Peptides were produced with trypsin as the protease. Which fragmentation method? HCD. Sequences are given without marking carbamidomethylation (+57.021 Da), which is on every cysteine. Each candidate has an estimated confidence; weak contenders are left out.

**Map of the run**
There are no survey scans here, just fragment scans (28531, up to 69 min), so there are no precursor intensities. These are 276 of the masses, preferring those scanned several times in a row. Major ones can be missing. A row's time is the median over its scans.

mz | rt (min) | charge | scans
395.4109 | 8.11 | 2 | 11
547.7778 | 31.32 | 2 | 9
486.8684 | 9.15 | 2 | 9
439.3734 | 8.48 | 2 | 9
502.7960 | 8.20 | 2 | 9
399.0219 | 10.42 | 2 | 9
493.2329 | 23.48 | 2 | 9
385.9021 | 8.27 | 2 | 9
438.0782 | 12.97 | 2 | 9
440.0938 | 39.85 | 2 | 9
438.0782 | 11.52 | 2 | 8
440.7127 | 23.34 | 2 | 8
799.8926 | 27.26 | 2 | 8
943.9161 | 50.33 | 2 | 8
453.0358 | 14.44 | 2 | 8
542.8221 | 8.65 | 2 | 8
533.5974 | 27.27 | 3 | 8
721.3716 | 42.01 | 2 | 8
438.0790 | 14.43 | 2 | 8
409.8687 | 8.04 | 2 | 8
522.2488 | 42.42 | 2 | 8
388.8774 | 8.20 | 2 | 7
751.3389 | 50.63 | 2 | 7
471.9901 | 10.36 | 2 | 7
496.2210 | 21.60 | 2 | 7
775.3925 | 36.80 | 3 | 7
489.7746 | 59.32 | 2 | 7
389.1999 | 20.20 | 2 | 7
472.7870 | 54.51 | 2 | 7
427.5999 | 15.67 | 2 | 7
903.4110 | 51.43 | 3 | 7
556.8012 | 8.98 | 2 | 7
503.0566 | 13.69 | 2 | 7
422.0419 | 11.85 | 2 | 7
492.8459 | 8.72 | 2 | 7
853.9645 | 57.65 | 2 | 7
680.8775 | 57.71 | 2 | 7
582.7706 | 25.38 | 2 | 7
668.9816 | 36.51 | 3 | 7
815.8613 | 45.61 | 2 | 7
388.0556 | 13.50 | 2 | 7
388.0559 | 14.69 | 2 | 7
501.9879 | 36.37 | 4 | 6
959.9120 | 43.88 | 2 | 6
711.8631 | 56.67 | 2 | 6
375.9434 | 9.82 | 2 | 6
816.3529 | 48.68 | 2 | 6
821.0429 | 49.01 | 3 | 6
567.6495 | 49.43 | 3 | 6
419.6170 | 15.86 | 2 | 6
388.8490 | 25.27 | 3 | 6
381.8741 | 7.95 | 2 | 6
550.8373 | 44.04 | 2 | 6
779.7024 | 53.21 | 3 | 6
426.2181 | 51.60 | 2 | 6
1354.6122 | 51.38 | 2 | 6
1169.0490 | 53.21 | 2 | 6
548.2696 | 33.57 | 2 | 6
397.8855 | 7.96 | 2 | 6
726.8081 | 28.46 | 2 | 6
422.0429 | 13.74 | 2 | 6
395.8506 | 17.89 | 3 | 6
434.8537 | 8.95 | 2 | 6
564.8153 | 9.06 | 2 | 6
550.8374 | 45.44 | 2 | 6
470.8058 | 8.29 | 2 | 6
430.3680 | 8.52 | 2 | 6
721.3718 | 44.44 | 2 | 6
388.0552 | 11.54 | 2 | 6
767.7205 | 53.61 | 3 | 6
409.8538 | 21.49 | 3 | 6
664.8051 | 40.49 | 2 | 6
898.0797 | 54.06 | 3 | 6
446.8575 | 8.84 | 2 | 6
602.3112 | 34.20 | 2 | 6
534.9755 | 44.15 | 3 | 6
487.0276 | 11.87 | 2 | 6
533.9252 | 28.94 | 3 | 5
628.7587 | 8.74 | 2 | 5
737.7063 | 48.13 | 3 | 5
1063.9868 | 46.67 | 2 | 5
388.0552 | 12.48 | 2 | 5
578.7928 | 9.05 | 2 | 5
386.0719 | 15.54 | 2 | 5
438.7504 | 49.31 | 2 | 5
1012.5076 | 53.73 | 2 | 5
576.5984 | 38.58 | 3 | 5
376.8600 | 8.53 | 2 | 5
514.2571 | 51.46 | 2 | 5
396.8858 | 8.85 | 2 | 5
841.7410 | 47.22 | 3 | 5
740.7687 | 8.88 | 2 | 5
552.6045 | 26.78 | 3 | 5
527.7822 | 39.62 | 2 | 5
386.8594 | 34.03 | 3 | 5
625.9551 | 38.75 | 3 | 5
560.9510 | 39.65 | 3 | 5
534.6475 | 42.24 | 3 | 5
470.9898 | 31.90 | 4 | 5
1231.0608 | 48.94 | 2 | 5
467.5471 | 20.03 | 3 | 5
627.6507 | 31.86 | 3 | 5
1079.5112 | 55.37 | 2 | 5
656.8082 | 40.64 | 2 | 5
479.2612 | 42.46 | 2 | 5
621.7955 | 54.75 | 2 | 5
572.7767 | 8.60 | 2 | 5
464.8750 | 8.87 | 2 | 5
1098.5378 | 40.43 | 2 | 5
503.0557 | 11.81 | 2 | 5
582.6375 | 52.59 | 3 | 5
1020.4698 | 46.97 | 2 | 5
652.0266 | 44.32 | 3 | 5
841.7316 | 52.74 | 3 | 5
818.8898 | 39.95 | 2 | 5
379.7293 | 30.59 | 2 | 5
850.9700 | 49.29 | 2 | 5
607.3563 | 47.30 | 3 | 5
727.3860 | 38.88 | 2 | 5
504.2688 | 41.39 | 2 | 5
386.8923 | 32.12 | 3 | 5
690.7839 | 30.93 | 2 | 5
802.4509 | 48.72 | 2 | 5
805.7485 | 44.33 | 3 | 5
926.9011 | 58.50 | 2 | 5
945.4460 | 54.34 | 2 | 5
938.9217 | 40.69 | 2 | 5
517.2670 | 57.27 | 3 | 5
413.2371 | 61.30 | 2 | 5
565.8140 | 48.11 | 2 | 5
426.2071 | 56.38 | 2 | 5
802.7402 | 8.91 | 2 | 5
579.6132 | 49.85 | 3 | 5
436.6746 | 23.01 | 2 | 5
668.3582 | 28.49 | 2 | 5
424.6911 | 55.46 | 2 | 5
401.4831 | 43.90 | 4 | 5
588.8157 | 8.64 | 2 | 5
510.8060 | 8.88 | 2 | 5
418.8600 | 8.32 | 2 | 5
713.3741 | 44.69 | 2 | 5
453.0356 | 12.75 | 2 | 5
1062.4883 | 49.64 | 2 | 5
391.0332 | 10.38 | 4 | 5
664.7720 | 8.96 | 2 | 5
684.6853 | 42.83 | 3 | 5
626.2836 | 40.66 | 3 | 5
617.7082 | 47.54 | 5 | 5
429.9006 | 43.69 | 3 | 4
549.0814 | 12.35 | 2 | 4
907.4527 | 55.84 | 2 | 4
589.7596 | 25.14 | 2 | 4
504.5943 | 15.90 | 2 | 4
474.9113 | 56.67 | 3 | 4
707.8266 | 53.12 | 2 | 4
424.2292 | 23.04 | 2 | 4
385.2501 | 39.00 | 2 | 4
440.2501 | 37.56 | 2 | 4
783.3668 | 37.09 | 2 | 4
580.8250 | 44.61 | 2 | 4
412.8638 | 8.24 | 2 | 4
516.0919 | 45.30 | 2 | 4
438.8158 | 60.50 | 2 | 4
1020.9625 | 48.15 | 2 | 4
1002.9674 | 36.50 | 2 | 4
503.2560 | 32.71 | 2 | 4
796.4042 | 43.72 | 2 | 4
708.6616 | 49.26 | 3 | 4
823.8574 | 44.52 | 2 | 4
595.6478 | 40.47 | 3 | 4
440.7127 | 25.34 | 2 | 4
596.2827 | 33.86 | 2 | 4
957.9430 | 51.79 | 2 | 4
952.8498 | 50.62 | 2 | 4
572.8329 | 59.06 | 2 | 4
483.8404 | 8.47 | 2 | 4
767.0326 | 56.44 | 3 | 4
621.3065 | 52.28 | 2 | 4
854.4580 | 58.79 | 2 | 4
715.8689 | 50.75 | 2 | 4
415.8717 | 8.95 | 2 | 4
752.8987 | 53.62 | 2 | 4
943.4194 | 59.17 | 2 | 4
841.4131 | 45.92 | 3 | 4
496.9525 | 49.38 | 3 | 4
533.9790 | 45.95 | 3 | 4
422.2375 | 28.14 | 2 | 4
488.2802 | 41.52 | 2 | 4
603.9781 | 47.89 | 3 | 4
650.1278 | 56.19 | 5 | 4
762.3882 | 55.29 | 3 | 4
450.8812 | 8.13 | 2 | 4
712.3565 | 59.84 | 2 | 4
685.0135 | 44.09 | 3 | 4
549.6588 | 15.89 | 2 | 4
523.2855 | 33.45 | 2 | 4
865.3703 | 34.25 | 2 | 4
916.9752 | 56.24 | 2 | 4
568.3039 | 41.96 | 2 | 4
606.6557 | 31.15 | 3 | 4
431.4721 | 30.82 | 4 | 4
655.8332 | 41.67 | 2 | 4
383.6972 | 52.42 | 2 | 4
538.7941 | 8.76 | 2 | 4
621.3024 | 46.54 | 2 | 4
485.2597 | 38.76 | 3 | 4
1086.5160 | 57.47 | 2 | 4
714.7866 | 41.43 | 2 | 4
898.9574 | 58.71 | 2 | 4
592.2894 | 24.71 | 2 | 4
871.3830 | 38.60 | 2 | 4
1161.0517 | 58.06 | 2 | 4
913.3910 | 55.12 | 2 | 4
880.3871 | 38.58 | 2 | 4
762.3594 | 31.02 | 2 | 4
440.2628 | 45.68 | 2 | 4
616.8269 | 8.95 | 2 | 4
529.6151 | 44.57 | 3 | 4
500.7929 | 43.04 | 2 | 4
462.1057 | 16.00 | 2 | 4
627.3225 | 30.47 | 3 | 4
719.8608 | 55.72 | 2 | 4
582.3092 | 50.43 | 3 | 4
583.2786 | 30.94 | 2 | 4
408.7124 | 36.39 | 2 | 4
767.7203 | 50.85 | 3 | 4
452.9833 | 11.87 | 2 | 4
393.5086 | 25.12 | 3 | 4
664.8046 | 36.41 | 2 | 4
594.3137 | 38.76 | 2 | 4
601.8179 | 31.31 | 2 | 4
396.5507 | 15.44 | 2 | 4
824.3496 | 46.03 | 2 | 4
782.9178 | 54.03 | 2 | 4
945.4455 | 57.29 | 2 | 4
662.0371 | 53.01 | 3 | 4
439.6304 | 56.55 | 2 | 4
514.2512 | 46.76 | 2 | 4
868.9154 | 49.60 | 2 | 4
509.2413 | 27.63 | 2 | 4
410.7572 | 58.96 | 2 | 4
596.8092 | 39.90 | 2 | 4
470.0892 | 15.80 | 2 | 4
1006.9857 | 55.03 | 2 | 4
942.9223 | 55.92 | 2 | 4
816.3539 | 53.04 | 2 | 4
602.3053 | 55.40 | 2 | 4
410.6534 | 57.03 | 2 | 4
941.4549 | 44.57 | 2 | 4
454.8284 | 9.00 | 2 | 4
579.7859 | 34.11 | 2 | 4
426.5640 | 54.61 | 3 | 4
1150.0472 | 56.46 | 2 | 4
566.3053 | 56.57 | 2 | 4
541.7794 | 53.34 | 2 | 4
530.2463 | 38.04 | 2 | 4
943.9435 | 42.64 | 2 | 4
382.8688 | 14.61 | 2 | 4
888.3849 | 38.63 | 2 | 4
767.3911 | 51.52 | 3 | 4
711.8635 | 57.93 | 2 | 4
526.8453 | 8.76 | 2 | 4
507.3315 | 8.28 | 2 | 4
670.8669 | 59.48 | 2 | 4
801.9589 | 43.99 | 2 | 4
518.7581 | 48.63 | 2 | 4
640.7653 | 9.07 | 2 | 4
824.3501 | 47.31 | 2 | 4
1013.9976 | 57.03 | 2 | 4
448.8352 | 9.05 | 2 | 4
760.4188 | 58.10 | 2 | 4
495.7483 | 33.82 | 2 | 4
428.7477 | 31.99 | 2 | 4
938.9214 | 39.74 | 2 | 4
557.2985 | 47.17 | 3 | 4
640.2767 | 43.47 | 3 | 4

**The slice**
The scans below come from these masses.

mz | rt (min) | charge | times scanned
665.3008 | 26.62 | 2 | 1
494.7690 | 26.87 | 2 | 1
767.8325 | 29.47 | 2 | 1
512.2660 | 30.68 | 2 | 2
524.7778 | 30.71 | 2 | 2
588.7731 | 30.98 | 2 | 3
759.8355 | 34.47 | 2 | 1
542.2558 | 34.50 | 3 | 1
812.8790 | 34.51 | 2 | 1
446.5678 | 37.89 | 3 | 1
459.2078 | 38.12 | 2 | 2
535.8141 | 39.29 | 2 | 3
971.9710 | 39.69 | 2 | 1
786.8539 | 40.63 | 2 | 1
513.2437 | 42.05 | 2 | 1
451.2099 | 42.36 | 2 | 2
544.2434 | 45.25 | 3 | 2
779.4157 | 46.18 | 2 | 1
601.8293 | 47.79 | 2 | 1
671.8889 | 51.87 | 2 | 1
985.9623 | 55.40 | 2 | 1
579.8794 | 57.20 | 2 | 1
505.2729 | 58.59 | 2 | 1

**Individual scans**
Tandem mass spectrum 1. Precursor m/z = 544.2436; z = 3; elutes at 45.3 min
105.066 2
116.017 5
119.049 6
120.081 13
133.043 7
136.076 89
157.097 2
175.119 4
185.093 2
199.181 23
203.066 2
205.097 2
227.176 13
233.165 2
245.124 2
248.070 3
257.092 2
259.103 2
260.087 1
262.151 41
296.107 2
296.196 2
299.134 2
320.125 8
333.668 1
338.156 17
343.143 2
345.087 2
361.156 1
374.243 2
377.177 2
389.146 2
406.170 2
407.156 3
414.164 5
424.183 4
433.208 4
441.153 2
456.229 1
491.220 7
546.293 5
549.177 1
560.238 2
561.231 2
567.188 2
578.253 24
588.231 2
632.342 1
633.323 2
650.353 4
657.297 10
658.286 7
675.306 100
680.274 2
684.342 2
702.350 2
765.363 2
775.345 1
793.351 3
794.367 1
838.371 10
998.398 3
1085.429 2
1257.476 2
Peptide: ILFGDSCYPSNDSR (99%)
Fragment ions: {"y_1": 175.119, "y_2": 262.151, "y_3": 377.177, "y_4": 491.220, "y_5": 578.253, "y_6": 675.306, "y_6²⁺": 338.156, "y_7": 838.371, "y_8": 998.398, "y_9": 1085.429, "y_11": 1257.476, "b_2": 227.176, "b_3": 374.243, "b_5": 546.293, "b_6": 633.323, "b_7": 793.351, "y_2-NH3": 245.124, "y_5-H2O": 560.238, "y_5-NH3": 561.231, "y_6-H2O": 657.297, "y_6-NH3": 658.286, "b_7-H2O": 775.345, "a_2": 199.181, "a_7": 765.363, "internal-PS-CO": 157.097, "internal-PS": 185.093, "internal-DS": 203.066, "internal-FG": 205.097, "internal-SC": 248.070, "internal-GDS": 260.087, "internal-PSN": 299.134, "internal-FGD": 320.125, "internal-FGDS": 407.156, "internal-PSND": 414.164, "internal-LFGD": 433.208, "F immonium": 120.081, "C(cam) immonium": 133.043, "Y immonium": 136.076}

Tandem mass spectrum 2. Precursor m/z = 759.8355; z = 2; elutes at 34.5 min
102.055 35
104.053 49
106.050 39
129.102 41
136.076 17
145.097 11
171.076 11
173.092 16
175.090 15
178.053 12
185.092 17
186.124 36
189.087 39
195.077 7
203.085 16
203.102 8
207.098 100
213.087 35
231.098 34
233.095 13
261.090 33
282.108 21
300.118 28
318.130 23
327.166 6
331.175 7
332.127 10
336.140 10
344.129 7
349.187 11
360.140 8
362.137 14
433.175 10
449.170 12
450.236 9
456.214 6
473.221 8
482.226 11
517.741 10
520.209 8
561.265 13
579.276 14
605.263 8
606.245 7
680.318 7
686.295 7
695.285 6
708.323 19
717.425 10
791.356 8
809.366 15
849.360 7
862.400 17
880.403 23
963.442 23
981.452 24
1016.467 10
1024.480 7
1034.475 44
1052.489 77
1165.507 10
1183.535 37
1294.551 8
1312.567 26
Peptide: GKYTEETATAMETS (99%)
Fragment ions: {"y_1": 106.050, "y_2": 207.098, "y_3": 336.140, "b_2": 186.124, "b_3": 349.187, "b_4": 450.236, "b_5": 579.276, "b_6": 708.323, "b_7": 809.366, "b_8": 880.403, "b_9": 981.452, "b_10": 1052.489, "b_11": 1183.535, "b_12": 1312.567, "y_2-H2O": 189.087, "y_3-H2O": 318.130, "y_4-H2O": 449.170, "y_5-H2O": 520.209, "b_3-H2O": 331.175, "b_5-H2O": 561.265, "b_7-H2O": 791.356, "b_8-H2O": 862.400, "b_9-H2O": 963.442, "b_9-H2O²⁺": 482.226, "b_10-H2O": 1034.475, "b_10-H2O²⁺": 517.741, "b_12-H2O": 1294.551, "internal-TA-CO": 145.097, "internal-TA": 173.092, "internal-AM-CO": 175.090, "internal-AM": 203.085, "internal-TE-CO": 203.102, "internal-TE-H2O": 213.087, "internal-TE": 231.098, "internal-ME-CO": 233.095, "internal-ME": 261.090, "internal-AME": 332.127, "internal-MET-H2O": 344.129, "internal-TEE": 360.140, "internal-MET": 362.137, "internal-TAME": 433.175, "E immonium": 102.055, "M immonium": 104.053, "Y immonium": 136.076}

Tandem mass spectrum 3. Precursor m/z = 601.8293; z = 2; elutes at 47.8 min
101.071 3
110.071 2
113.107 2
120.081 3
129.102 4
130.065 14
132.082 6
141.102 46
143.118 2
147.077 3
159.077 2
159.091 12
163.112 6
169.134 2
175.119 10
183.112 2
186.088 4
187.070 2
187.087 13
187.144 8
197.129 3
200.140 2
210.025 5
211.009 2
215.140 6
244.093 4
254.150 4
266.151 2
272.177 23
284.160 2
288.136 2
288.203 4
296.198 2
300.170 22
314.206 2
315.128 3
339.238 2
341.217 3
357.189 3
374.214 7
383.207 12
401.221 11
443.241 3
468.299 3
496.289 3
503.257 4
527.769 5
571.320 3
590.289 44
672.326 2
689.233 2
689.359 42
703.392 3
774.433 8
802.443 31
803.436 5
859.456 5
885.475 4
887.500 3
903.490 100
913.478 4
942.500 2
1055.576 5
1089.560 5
Peptide: LWTLVSEQAR (99%)
Fragment ions: {"y_1": 175.119, "y_3": 374.214, "y_4": 503.257, "y_5": 590.289, "y_6": 689.359, "y_7": 802.443, "y_8": 903.490, "y_9": 1089.560, "b_2": 300.170, "b_3": 401.221, "y_3-NH3": 357.189, "y_6-NH3": 672.326, "y_8-H2O": 885.475, "y_8-H2O²⁺": 443.241, "b_3-H2O": 383.207, "b_4-H2O": 496.289, "a_2": 272.177, "internal-TL-CO": 187.144, "internal-TL-H2O": 197.129, "internal-TL": 215.140, "internal-WT": 288.136, "internal-TLV-H2O": 296.198, "internal-TLV": 314.206, "Q immonium": 101.071, "W immonium": 159.091}

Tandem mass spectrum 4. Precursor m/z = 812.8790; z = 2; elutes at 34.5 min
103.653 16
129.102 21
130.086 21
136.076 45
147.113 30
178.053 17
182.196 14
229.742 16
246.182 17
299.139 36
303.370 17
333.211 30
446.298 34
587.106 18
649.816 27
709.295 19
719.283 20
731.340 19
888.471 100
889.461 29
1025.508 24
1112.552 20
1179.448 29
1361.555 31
Peptide: YYGESHPTEDISVK (99%)
Fragment ions: {"y_1": 147.113, "y_2": 246.182, "y_3": 333.211, "y_4": 446.298, "y_8": 888.471, "y_9": 1025.508, "y_10": 1112.552, "y_12²⁺": 649.816, "y_13²⁺": 731.340, "b_10": 1179.448, "y_1-H2O": 129.102, "y_1-NH3": 130.086, "b_6-H2O": 719.283, "b_12-H2O": 1361.555, "a_2": 299.139, "Y immonium": 136.076}

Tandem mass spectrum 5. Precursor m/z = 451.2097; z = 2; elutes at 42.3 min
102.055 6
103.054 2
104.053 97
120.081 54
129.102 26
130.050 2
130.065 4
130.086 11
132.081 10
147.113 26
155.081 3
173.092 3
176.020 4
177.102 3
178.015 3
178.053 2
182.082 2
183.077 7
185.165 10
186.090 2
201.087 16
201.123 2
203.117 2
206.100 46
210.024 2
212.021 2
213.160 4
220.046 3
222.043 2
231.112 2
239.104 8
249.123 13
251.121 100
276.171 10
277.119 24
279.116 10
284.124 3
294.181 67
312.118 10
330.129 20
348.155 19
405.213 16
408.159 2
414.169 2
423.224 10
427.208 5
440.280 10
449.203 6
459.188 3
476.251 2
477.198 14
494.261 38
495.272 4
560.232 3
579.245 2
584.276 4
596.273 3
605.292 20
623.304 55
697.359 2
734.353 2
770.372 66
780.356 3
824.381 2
Peptide: MFEAEFK (99%)
Fragment ions: {"y_1": 147.113, "y_2": 294.181, "y_3": 423.224, "y_4": 494.261, "y_5": 623.304, "y_6": 770.372, "b_2": 279.116, "b_3": 408.159, "y_1-H2O": 129.102, "y_1-NH3": 130.086, "y_2-H2O": 276.171, "y_3-H2O": 405.213, "y_4-H2O": 476.251, "y_5-H2O": 605.292, "a_2": 251.121, "internal-EA-CO": 173.092, "internal-EA-H2O": 183.077, "internal-EA": 201.087, "internal-FE-CO": 249.123, "internal-FE": 277.119, "internal-EAE-H2O": 312.118, "internal-EAE": 330.129, "internal-FEA": 348.155, "internal-FEAE": 477.198, "E immonium": 102.055, "M immonium": 104.053, "F immonium": 120.081}

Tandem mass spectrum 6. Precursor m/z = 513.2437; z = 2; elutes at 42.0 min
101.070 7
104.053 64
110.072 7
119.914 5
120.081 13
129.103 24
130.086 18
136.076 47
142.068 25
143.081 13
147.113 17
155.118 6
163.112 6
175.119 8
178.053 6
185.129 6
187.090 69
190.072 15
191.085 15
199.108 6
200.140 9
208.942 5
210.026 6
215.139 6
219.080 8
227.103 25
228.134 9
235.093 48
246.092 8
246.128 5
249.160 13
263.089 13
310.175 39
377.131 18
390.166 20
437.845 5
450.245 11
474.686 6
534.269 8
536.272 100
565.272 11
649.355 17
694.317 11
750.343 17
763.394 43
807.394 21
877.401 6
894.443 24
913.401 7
Peptide: MMNLPEYK (99%)
Fragment ions: {"y_1": 147.113, "y_2": 310.175, "y_4": 536.272, "y_5": 649.355, "y_6": 763.394, "y_7": 894.443, "b_2": 263.089, "b_3": 377.131, "y_1-H2O": 129.103, "y_1-NH3": 130.086, "a_2": 235.093, "internal-PE-CO": 199.108, "internal-NL-CO": 200.140, "internal-PE": 227.103, "internal-NL": 228.134, "internal-MN": 246.092, "internal-PEY": 390.166, "M immonium": 104.053, "Y immonium": 136.076}

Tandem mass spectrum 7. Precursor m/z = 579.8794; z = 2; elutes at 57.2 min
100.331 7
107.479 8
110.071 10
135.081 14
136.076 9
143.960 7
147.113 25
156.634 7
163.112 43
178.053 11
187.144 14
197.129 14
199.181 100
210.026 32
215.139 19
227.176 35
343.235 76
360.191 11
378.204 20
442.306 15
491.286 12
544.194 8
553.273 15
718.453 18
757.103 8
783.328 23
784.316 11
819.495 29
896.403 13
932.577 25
Peptide: LILTYLVPVK (99%)
Fragment ions: {"y_1": 147.113, "y_3": 343.235, "y_4": 442.306, "y_6": 718.453, "y_7": 819.495, "y_8": 932.577, "b_2": 227.176, "a_2": 199.181, "internal-LT-CO": 187.144, "internal-VP": 197.129, "internal-LT": 215.139, "internal-LTY-H2O": 360.191, "internal-LTY": 378.204, "internal-ILTY": 491.286, "Y immonium": 136.076}

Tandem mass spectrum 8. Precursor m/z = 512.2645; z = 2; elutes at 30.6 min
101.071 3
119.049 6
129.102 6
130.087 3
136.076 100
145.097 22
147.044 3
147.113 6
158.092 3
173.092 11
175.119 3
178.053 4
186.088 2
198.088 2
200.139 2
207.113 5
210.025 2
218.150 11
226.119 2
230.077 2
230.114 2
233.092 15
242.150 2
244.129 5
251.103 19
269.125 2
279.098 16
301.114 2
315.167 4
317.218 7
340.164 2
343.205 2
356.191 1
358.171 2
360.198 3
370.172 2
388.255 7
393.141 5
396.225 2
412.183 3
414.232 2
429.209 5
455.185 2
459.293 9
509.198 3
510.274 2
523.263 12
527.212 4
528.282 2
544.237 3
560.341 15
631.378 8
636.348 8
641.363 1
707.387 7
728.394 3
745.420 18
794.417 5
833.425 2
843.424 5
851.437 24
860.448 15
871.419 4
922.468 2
Peptide: TAGSAIYANR (99%)
Fragment ions: {"y_1": 175.119, "y_3": 360.198, "y_4": 523.263, "y_5": 636.348, "y_6": 707.387, "y_7": 794.417, "y_8": 851.437, "y_9": 922.468, "b_2": 173.092, "b_3": 230.114, "y_1-NH3": 158.092, "y_8-H2O": 833.425, "b_5-H2O": 370.172, "a_2": 145.097, "internal-AN": 186.088, "Y immonium": 136.076}

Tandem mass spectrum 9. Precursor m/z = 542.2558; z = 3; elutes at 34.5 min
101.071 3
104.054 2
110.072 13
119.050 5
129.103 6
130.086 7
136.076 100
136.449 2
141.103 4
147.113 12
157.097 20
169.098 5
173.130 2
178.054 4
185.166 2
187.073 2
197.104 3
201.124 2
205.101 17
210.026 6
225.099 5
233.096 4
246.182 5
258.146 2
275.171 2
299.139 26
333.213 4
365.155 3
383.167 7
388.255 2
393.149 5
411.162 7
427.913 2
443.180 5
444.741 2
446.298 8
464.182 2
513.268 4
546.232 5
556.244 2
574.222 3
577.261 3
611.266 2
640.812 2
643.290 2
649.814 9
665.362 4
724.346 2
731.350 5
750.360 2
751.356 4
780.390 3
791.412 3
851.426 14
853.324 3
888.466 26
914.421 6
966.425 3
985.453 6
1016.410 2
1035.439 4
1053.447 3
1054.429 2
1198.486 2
Same neutral mass as scan 4, in a different charge state and at about the same time. Recurring here: scan 4's y_1, y_2, y_3, y_4, y_8, y_12²⁺ and y_13²⁺.
Peptide: YYGESHPTEDISVK (99%)
Fragment ions: {"y_1": 147.113, "y_2": 246.182, "y_3": 333.213, "y_4": 446.298, "y_7": 791.412, "y_8": 888.466, "y_8²⁺": 444.741, "y_9²⁺": 513.268, "y_12²⁺": 649.814, "y_13²⁺": 731.350, "y_1-H2O": 129.103, "y_1-NH3": 130.086, "y_12-H2O²⁺": 640.812, "a_2": 299.139, "internal-IS-CO": 173.130, "internal-GE": 187.073, "internal-SH-CO": 197.104, "internal-IS": 201.124, "internal-SH": 225.099, "internal-GESH": 411.162, "internal-PTED": 443.180, "internal-PTEDIS": 643.290, "H immonium": 110.072, "Y immonium": 136.076}

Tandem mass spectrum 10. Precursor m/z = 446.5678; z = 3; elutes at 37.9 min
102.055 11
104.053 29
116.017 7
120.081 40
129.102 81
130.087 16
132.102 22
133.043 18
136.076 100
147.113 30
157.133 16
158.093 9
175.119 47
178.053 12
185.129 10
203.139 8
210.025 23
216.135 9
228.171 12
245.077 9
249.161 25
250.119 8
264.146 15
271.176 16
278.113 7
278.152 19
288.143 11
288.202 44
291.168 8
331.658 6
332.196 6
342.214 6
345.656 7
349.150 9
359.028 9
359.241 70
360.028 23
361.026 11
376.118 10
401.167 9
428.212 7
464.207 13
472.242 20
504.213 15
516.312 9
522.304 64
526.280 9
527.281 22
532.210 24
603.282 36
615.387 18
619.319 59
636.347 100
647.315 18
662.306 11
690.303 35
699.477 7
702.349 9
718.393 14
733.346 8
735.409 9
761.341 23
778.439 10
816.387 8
Peptide: VKEDMVNYALR (98%)
Fragment ions: {"y_1": 175.119, "y_2": 288.202, "y_3": 359.241, "y_4": 522.304, "y_5": 636.347, "y_6": 735.409, "b_2": 228.171, "b_4": 472.242, "b_5": 603.282, "b_6": 702.349, "b_7": 816.387, "y_1-NH3": 158.093, "y_2-NH3": 271.176, "y_3-NH3": 342.214, "y_5-NH3": 619.319, "y_6-NH3": 718.393, "internal-AL-CO": 157.133, "internal-AL": 185.129, "internal-ED": 245.077, "internal-NY-CO": 250.119, "internal-NY": 278.113, "internal-NYA": 349.150, "internal-EDM": 376.118, "internal-KEDM": 504.213, "E immonium": 102.055, "M immonium": 104.053, "Y immonium": 136.076}

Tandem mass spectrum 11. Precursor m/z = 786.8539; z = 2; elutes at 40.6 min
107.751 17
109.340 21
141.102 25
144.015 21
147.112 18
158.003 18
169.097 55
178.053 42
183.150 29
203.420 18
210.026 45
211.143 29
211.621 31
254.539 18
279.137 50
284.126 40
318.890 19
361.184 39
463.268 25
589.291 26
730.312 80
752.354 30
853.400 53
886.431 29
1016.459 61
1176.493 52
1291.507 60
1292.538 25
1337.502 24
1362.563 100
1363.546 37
Peptide: IPADCYTYVEGER (99%)
Fragment ions: {"y_3": 361.184, "y_5": 589.291, "y_6": 752.354, "y_7": 853.400, "y_8": 1016.459, "y_9": 1176.493, "y_10": 1291.507, "y_11": 1362.563, "y_12²⁺": 730.312, "b_2": 211.143, "a_2": 183.150, "internal-PA-CO": 141.102, "internal-PA": 169.097}

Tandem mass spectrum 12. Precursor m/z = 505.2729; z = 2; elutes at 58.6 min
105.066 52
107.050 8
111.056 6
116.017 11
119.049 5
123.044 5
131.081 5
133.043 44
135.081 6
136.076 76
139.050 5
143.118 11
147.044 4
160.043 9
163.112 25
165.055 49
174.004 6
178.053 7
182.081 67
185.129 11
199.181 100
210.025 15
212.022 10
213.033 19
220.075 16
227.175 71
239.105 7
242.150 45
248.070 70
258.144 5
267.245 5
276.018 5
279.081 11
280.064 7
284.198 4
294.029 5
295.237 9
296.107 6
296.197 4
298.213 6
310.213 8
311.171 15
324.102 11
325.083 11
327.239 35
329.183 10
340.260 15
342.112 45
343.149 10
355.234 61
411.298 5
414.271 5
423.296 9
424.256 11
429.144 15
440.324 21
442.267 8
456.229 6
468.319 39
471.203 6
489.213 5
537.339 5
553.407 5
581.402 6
Peptide: LIIAGISCY (99%)
Fragment ions: {"y_1": 182.081, "y_2": 342.112, "y_3": 429.144, "b_2": 227.175, "b_3": 340.260, "b_4": 411.298, "b_5": 468.319, "b_6": 581.402, "y_2-H2O": 324.102, "a_2": 199.181, "a_5": 440.324, "a_6": 553.407, "internal-IAG": 242.150, "internal-GIS": 258.144, "internal-IIA": 298.213, "internal-AGIS": 329.183, "internal-IIAG": 355.234, "C(cam) immonium": 133.043, "Y immonium": 136.076}

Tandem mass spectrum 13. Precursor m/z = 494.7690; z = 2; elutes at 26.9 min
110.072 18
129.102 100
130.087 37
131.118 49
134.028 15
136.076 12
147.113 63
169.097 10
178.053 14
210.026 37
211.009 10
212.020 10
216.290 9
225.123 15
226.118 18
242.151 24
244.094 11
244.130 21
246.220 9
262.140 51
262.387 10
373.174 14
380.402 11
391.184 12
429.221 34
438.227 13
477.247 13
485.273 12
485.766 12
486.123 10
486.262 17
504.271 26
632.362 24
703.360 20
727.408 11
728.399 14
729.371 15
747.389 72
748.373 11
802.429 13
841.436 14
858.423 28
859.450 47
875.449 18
Peptide: LQDKLEDK (99%)
Fragment ions: {"y_1": 147.113, "y_2": 262.140, "y_3": 391.184, "y_4": 504.271, "y_5": 632.362, "y_6": 747.389, "y_7": 875.449, "y_7²⁺": 438.227, "b_2": 242.151, "b_4": 485.273, "b_6": 727.408, "y_1-H2O": 129.102, "y_1-NH3": 130.087, "y_2-H2O": 244.130, "y_3-H2O": 373.174, "y_6-H2O": 729.371, "y_7-NH3": 858.423, "y_7-H2O²⁺": 429.221, "b_2-NH3": 225.123, "precursor-H2O²⁺": 485.766, "precursor-NH3²⁺": 486.262, "internal-QD": 244.094}

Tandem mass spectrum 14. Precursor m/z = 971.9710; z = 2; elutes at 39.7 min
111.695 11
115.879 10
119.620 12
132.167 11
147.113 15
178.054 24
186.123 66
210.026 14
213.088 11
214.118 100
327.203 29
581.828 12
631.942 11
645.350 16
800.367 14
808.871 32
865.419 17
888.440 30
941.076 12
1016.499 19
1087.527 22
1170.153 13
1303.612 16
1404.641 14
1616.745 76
Peptide: NVLPDTSEAQNENEGVVK (99%)
Fragment ions: {"y_1": 147.113, "y_6": 645.350, "y_8": 888.440, "y_9": 1016.499, "y_10": 1087.527, "y_12": 1303.612, "y_13": 1404.641, "y_15": 1616.745, "y_15²⁺": 808.871, "y_16²⁺": 865.419, "b_2": 214.118, "b_3": 327.203, "y_15-NH3²⁺": 800.367, "a_2": 186.123, "internal-PD": 213.088}

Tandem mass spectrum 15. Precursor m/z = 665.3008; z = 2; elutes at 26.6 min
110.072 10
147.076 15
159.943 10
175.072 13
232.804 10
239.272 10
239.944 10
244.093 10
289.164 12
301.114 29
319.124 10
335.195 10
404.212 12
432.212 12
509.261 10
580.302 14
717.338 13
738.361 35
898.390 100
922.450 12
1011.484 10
Peptide: SSSGICGTASSTSK (99%)
Fragment ions: {"y_3": 335.195, "y_5": 509.261, "y_6": 580.302, "y_8": 738.361, "y_9": 898.390, "y_10": 1011.484, "b_2": 175.072, "b_4": 319.124, "b_5": 432.212, "y_4-H2O": 404.212, "b_3-H2O": 244.093, "b_4-H2O": 301.114, "a_2": 147.076}

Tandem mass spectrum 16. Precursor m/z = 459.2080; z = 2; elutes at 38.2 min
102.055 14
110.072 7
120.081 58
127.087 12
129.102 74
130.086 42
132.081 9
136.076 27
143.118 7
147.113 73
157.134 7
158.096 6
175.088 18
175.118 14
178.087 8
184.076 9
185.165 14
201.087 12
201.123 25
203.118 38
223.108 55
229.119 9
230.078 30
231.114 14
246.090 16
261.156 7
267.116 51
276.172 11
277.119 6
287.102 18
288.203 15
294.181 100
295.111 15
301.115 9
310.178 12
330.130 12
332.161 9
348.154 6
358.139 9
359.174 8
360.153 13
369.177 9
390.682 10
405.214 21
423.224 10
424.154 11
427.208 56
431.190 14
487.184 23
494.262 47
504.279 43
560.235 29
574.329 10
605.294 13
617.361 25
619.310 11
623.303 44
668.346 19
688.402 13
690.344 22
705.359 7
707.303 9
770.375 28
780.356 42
Compared with scan 5, this peptide measures about 16.00 Da heavier. Shared peaks include that scan's y_1, y_2, y_3, y_4, y_5 and y_6. Moved by the same mass: scan 5's b_2 to 295.111, b_3 to 424.154.
Peptide: M[Oxidation]FEAEFK (99%)
Fragment ions: {"y_1": 147.113, "y_2": 294.181, "y_3": 423.224, "y_4": 494.262, "y_5": 623.303, "y_6": 770.375, "b_2": 295.111, "b_3": 424.154, "y_1-H2O": 129.102, "y_1-NH3": 130.086, "y_2-H2O": 276.172, "y_3-H2O": 405.214, "y_5-H2O": 605.294, "b_2-CH4SO": 231.114, "b_3-CH4SO": 360.153, "b_4-CH4SO": 431.190, "b_5-CH4SO": 560.235, "b_6-CH4SO": 707.303, "a_2": 267.116, "precursor-CH4SO²⁺": 427.208, "internal-EAE": 330.130, "internal-FEA": 348.154, "E immonium": 102.055, "F immonium": 120.081}
Another precursor seems to contribute: DNAISELR (2+), giving y_1 175.118, b_2 230.078, y_2 288.203, b_3 301.115, y_4 504.279, y_5 617.361, y_6 688.402

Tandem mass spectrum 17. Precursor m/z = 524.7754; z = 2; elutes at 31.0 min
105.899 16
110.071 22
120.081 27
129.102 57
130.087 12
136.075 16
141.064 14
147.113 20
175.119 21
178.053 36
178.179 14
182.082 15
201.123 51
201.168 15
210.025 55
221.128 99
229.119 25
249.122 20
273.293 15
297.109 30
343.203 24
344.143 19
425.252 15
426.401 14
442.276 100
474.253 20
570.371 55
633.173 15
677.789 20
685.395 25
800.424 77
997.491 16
Peptide: TFDDKPGLR (99%)
Fragment ions: {"y_1": 175.119, "y_4": 442.276, "y_5": 570.371, "y_6": 685.395, "y_6²⁺": 343.203, "y_7": 800.424, "y_8²⁺": 474.253, "b_2": 249.122, "y_4-NH3": 425.252, "a_2": 221.128, "F immonium": 120.081}

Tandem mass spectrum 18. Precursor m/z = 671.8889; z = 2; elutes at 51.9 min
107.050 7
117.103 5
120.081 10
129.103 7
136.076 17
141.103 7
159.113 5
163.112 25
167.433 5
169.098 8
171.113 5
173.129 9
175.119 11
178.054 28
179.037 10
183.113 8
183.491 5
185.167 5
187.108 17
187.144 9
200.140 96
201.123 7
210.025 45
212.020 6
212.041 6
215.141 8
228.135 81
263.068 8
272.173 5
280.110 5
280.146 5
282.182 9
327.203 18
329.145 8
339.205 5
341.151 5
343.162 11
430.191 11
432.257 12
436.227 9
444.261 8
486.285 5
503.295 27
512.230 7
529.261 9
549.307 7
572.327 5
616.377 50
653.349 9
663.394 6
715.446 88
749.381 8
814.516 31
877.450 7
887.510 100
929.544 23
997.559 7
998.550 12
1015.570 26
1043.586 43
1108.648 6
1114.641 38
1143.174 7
Peptide: VSLNDVVIASAVR (99%)
Fragment ions: {"y_1": 175.119, "y_4": 432.257, "y_5": 503.295, "y_6": 616.377, "y_7": 715.446, "y_8": 814.516, "y_9": 929.544, "y_10": 1043.586, "b_2": 187.108, "b_5": 529.261, "b_10": 998.550, "b_2-H2O": 169.098, "b_3-H2O": 282.182, "b_5-NH3": 512.230, "a_2": 159.113, "internal-NDV": 329.145, "internal-LND": 343.162, "internal-SLND": 430.191}

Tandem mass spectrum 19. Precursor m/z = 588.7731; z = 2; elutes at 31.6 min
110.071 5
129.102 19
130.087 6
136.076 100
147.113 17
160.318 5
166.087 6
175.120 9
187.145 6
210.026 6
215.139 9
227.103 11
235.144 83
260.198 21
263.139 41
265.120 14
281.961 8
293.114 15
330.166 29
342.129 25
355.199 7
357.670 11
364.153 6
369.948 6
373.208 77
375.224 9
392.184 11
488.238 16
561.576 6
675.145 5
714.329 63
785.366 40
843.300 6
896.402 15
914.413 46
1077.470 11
Peptide: VYEAPEDPEK (99%)
Fragment ions: {"y_1": 147.113, "y_3": 373.208, "y_4": 488.238, "y_6": 714.329, "y_6²⁺": 357.670, "y_7": 785.366, "y_8": 914.413, "y_9": 1077.470, "b_2": 263.139, "b_3": 392.184, "y_1-H2O": 129.102, "y_1-NH3": 130.087, "y_3-H2O": 355.199, "y_8-H2O": 896.402, "a_2": 235.144, "internal-PE": 227.103, "internal-YE-CO": 265.120, "internal-YE": 293.114, "internal-PED": 342.129, "internal-YEA": 364.153, "Y immonium": 136.076}

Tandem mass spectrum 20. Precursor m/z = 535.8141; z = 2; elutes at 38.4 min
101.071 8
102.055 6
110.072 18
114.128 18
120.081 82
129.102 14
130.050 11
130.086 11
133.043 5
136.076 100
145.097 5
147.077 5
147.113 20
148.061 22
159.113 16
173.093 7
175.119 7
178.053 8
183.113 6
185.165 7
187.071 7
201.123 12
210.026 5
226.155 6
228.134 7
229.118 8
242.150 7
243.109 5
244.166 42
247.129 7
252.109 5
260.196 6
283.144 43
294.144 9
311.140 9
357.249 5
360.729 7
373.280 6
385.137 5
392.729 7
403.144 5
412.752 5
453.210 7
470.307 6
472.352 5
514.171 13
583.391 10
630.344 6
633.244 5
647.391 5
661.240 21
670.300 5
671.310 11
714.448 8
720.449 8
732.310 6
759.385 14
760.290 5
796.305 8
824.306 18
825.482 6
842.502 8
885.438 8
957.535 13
Peptide: LDQNQVLIK (99%)
Fragment ions: {"y_1": 147.113, "y_2": 260.196, "y_3": 373.280, "y_4": 472.352, "y_6": 714.448, "y_7": 842.502, "y_8": 957.535, "b_2": 229.118, "y_1-H2O": 129.102, "y_1-NH3": 130.086, "y_7-NH3": 825.482, "b_4-H2O": 453.210, "a_2": 201.123, "Q immonium": 101.071}

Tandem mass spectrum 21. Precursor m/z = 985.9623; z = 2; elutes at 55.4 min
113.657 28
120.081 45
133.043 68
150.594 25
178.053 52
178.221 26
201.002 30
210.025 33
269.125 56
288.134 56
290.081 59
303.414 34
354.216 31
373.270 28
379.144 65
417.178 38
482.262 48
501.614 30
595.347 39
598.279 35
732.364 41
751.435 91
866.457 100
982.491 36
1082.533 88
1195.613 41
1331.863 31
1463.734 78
Peptide: AFCEPGNITDN[Deamidated]GVLSFTK (90%)
Fragment ions: {"y_4": 482.262, "y_5": 595.347, "y_7": 751.435, "y_8": 866.457, "y_10": 1082.533, "y_11": 1195.613, "y_14": 1463.734, "y_14²⁺": 732.364, "b_3": 379.144, "internal-PGN": 269.125, "internal-CE": 290.081, "internal-PGNITD": 598.279, "F immonium": 120.081, "C(cam) immonium": 133.043}

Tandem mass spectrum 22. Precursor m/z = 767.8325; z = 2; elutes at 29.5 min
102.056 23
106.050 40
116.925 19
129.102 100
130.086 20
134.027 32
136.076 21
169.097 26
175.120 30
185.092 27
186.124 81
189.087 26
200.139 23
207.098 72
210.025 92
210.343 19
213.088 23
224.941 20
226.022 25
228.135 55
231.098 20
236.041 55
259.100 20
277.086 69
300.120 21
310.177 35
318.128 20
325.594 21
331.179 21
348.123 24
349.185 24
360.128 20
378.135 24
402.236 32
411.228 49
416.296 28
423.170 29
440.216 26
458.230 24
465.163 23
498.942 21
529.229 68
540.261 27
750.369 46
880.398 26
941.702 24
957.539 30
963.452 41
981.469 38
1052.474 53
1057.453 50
Compared with scan 2, the neutral mass is about 15.99 Da heavier. Recurring here: that scan's b_2, b_3, b_8, b_9, b_10, y_1 and y_2.
Peptide: GKYTEETATAM[Oxidation]ETS (99%)
Fragment ions: {"y_1": 106.050, "y_2": 207.098, "b_2": 186.124, "b_3": 349.185, "b_8": 880.398, "b_9": 981.469, "b_10": 1052.474, "y_2-H2O": 189.087, "y_3-H2O": 318.128, "y_4-H2O": 465.163, "b_2-NH3": 169.097, "b_3-H2O": 331.179, "b_9-H2O": 963.452, "internal-AM[Oxidation]E": 348.123, "internal-M[Oxidation]ET": 378.135, "E immonium": 102.056, "Y immonium": 136.076}

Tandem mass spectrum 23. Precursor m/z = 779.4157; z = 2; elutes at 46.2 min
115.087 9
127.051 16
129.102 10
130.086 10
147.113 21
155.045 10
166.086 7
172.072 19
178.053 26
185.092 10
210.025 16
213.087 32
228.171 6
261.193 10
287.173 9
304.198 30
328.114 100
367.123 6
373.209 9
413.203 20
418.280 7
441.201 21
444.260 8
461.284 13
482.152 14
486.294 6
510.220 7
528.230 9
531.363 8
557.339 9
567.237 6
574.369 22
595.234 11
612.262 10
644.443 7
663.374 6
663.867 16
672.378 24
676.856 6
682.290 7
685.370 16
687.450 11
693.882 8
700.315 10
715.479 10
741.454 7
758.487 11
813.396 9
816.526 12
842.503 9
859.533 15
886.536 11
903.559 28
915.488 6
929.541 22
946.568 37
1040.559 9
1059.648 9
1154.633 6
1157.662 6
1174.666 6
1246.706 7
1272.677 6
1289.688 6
Peptide: not identified

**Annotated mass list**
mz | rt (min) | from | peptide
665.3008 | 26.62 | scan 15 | SSSGICGTASSTSK
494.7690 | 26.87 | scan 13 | LQDKLEDK
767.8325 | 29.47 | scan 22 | GKYTEETATAM[Oxidation]ETS
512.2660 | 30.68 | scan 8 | TAGSAIYANR
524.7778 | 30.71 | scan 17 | TFDDKPGLR
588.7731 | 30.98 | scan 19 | VYEAPEDPEK
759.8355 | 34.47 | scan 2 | GKYTEETATAMETS
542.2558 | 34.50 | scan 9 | YYGESHPTEDISVK
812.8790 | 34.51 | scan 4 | YYGESHPTEDISVK
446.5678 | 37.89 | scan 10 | VKEDMVNYALR
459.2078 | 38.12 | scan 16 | M[Oxidation]FEAEFK
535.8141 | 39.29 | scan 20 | LDQNQVLIK
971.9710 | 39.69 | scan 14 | NVLPDTSEAQNENEGVVK
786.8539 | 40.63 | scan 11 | IPADCYTYVEGER
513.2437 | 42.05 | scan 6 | MMNLPEYK
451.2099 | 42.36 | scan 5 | MFEAEFK
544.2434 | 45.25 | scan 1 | ILFGDSCYPSNDSR
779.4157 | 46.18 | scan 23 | unassigned
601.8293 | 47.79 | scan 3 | LWTLVSEQAR
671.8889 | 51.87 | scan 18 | VSLNDVVIASAVR
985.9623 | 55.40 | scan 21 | AFCEPGNITDN[Deamidated]GVLSFTK
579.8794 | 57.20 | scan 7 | LILTYLVPVK
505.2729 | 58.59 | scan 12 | LIIAGISCY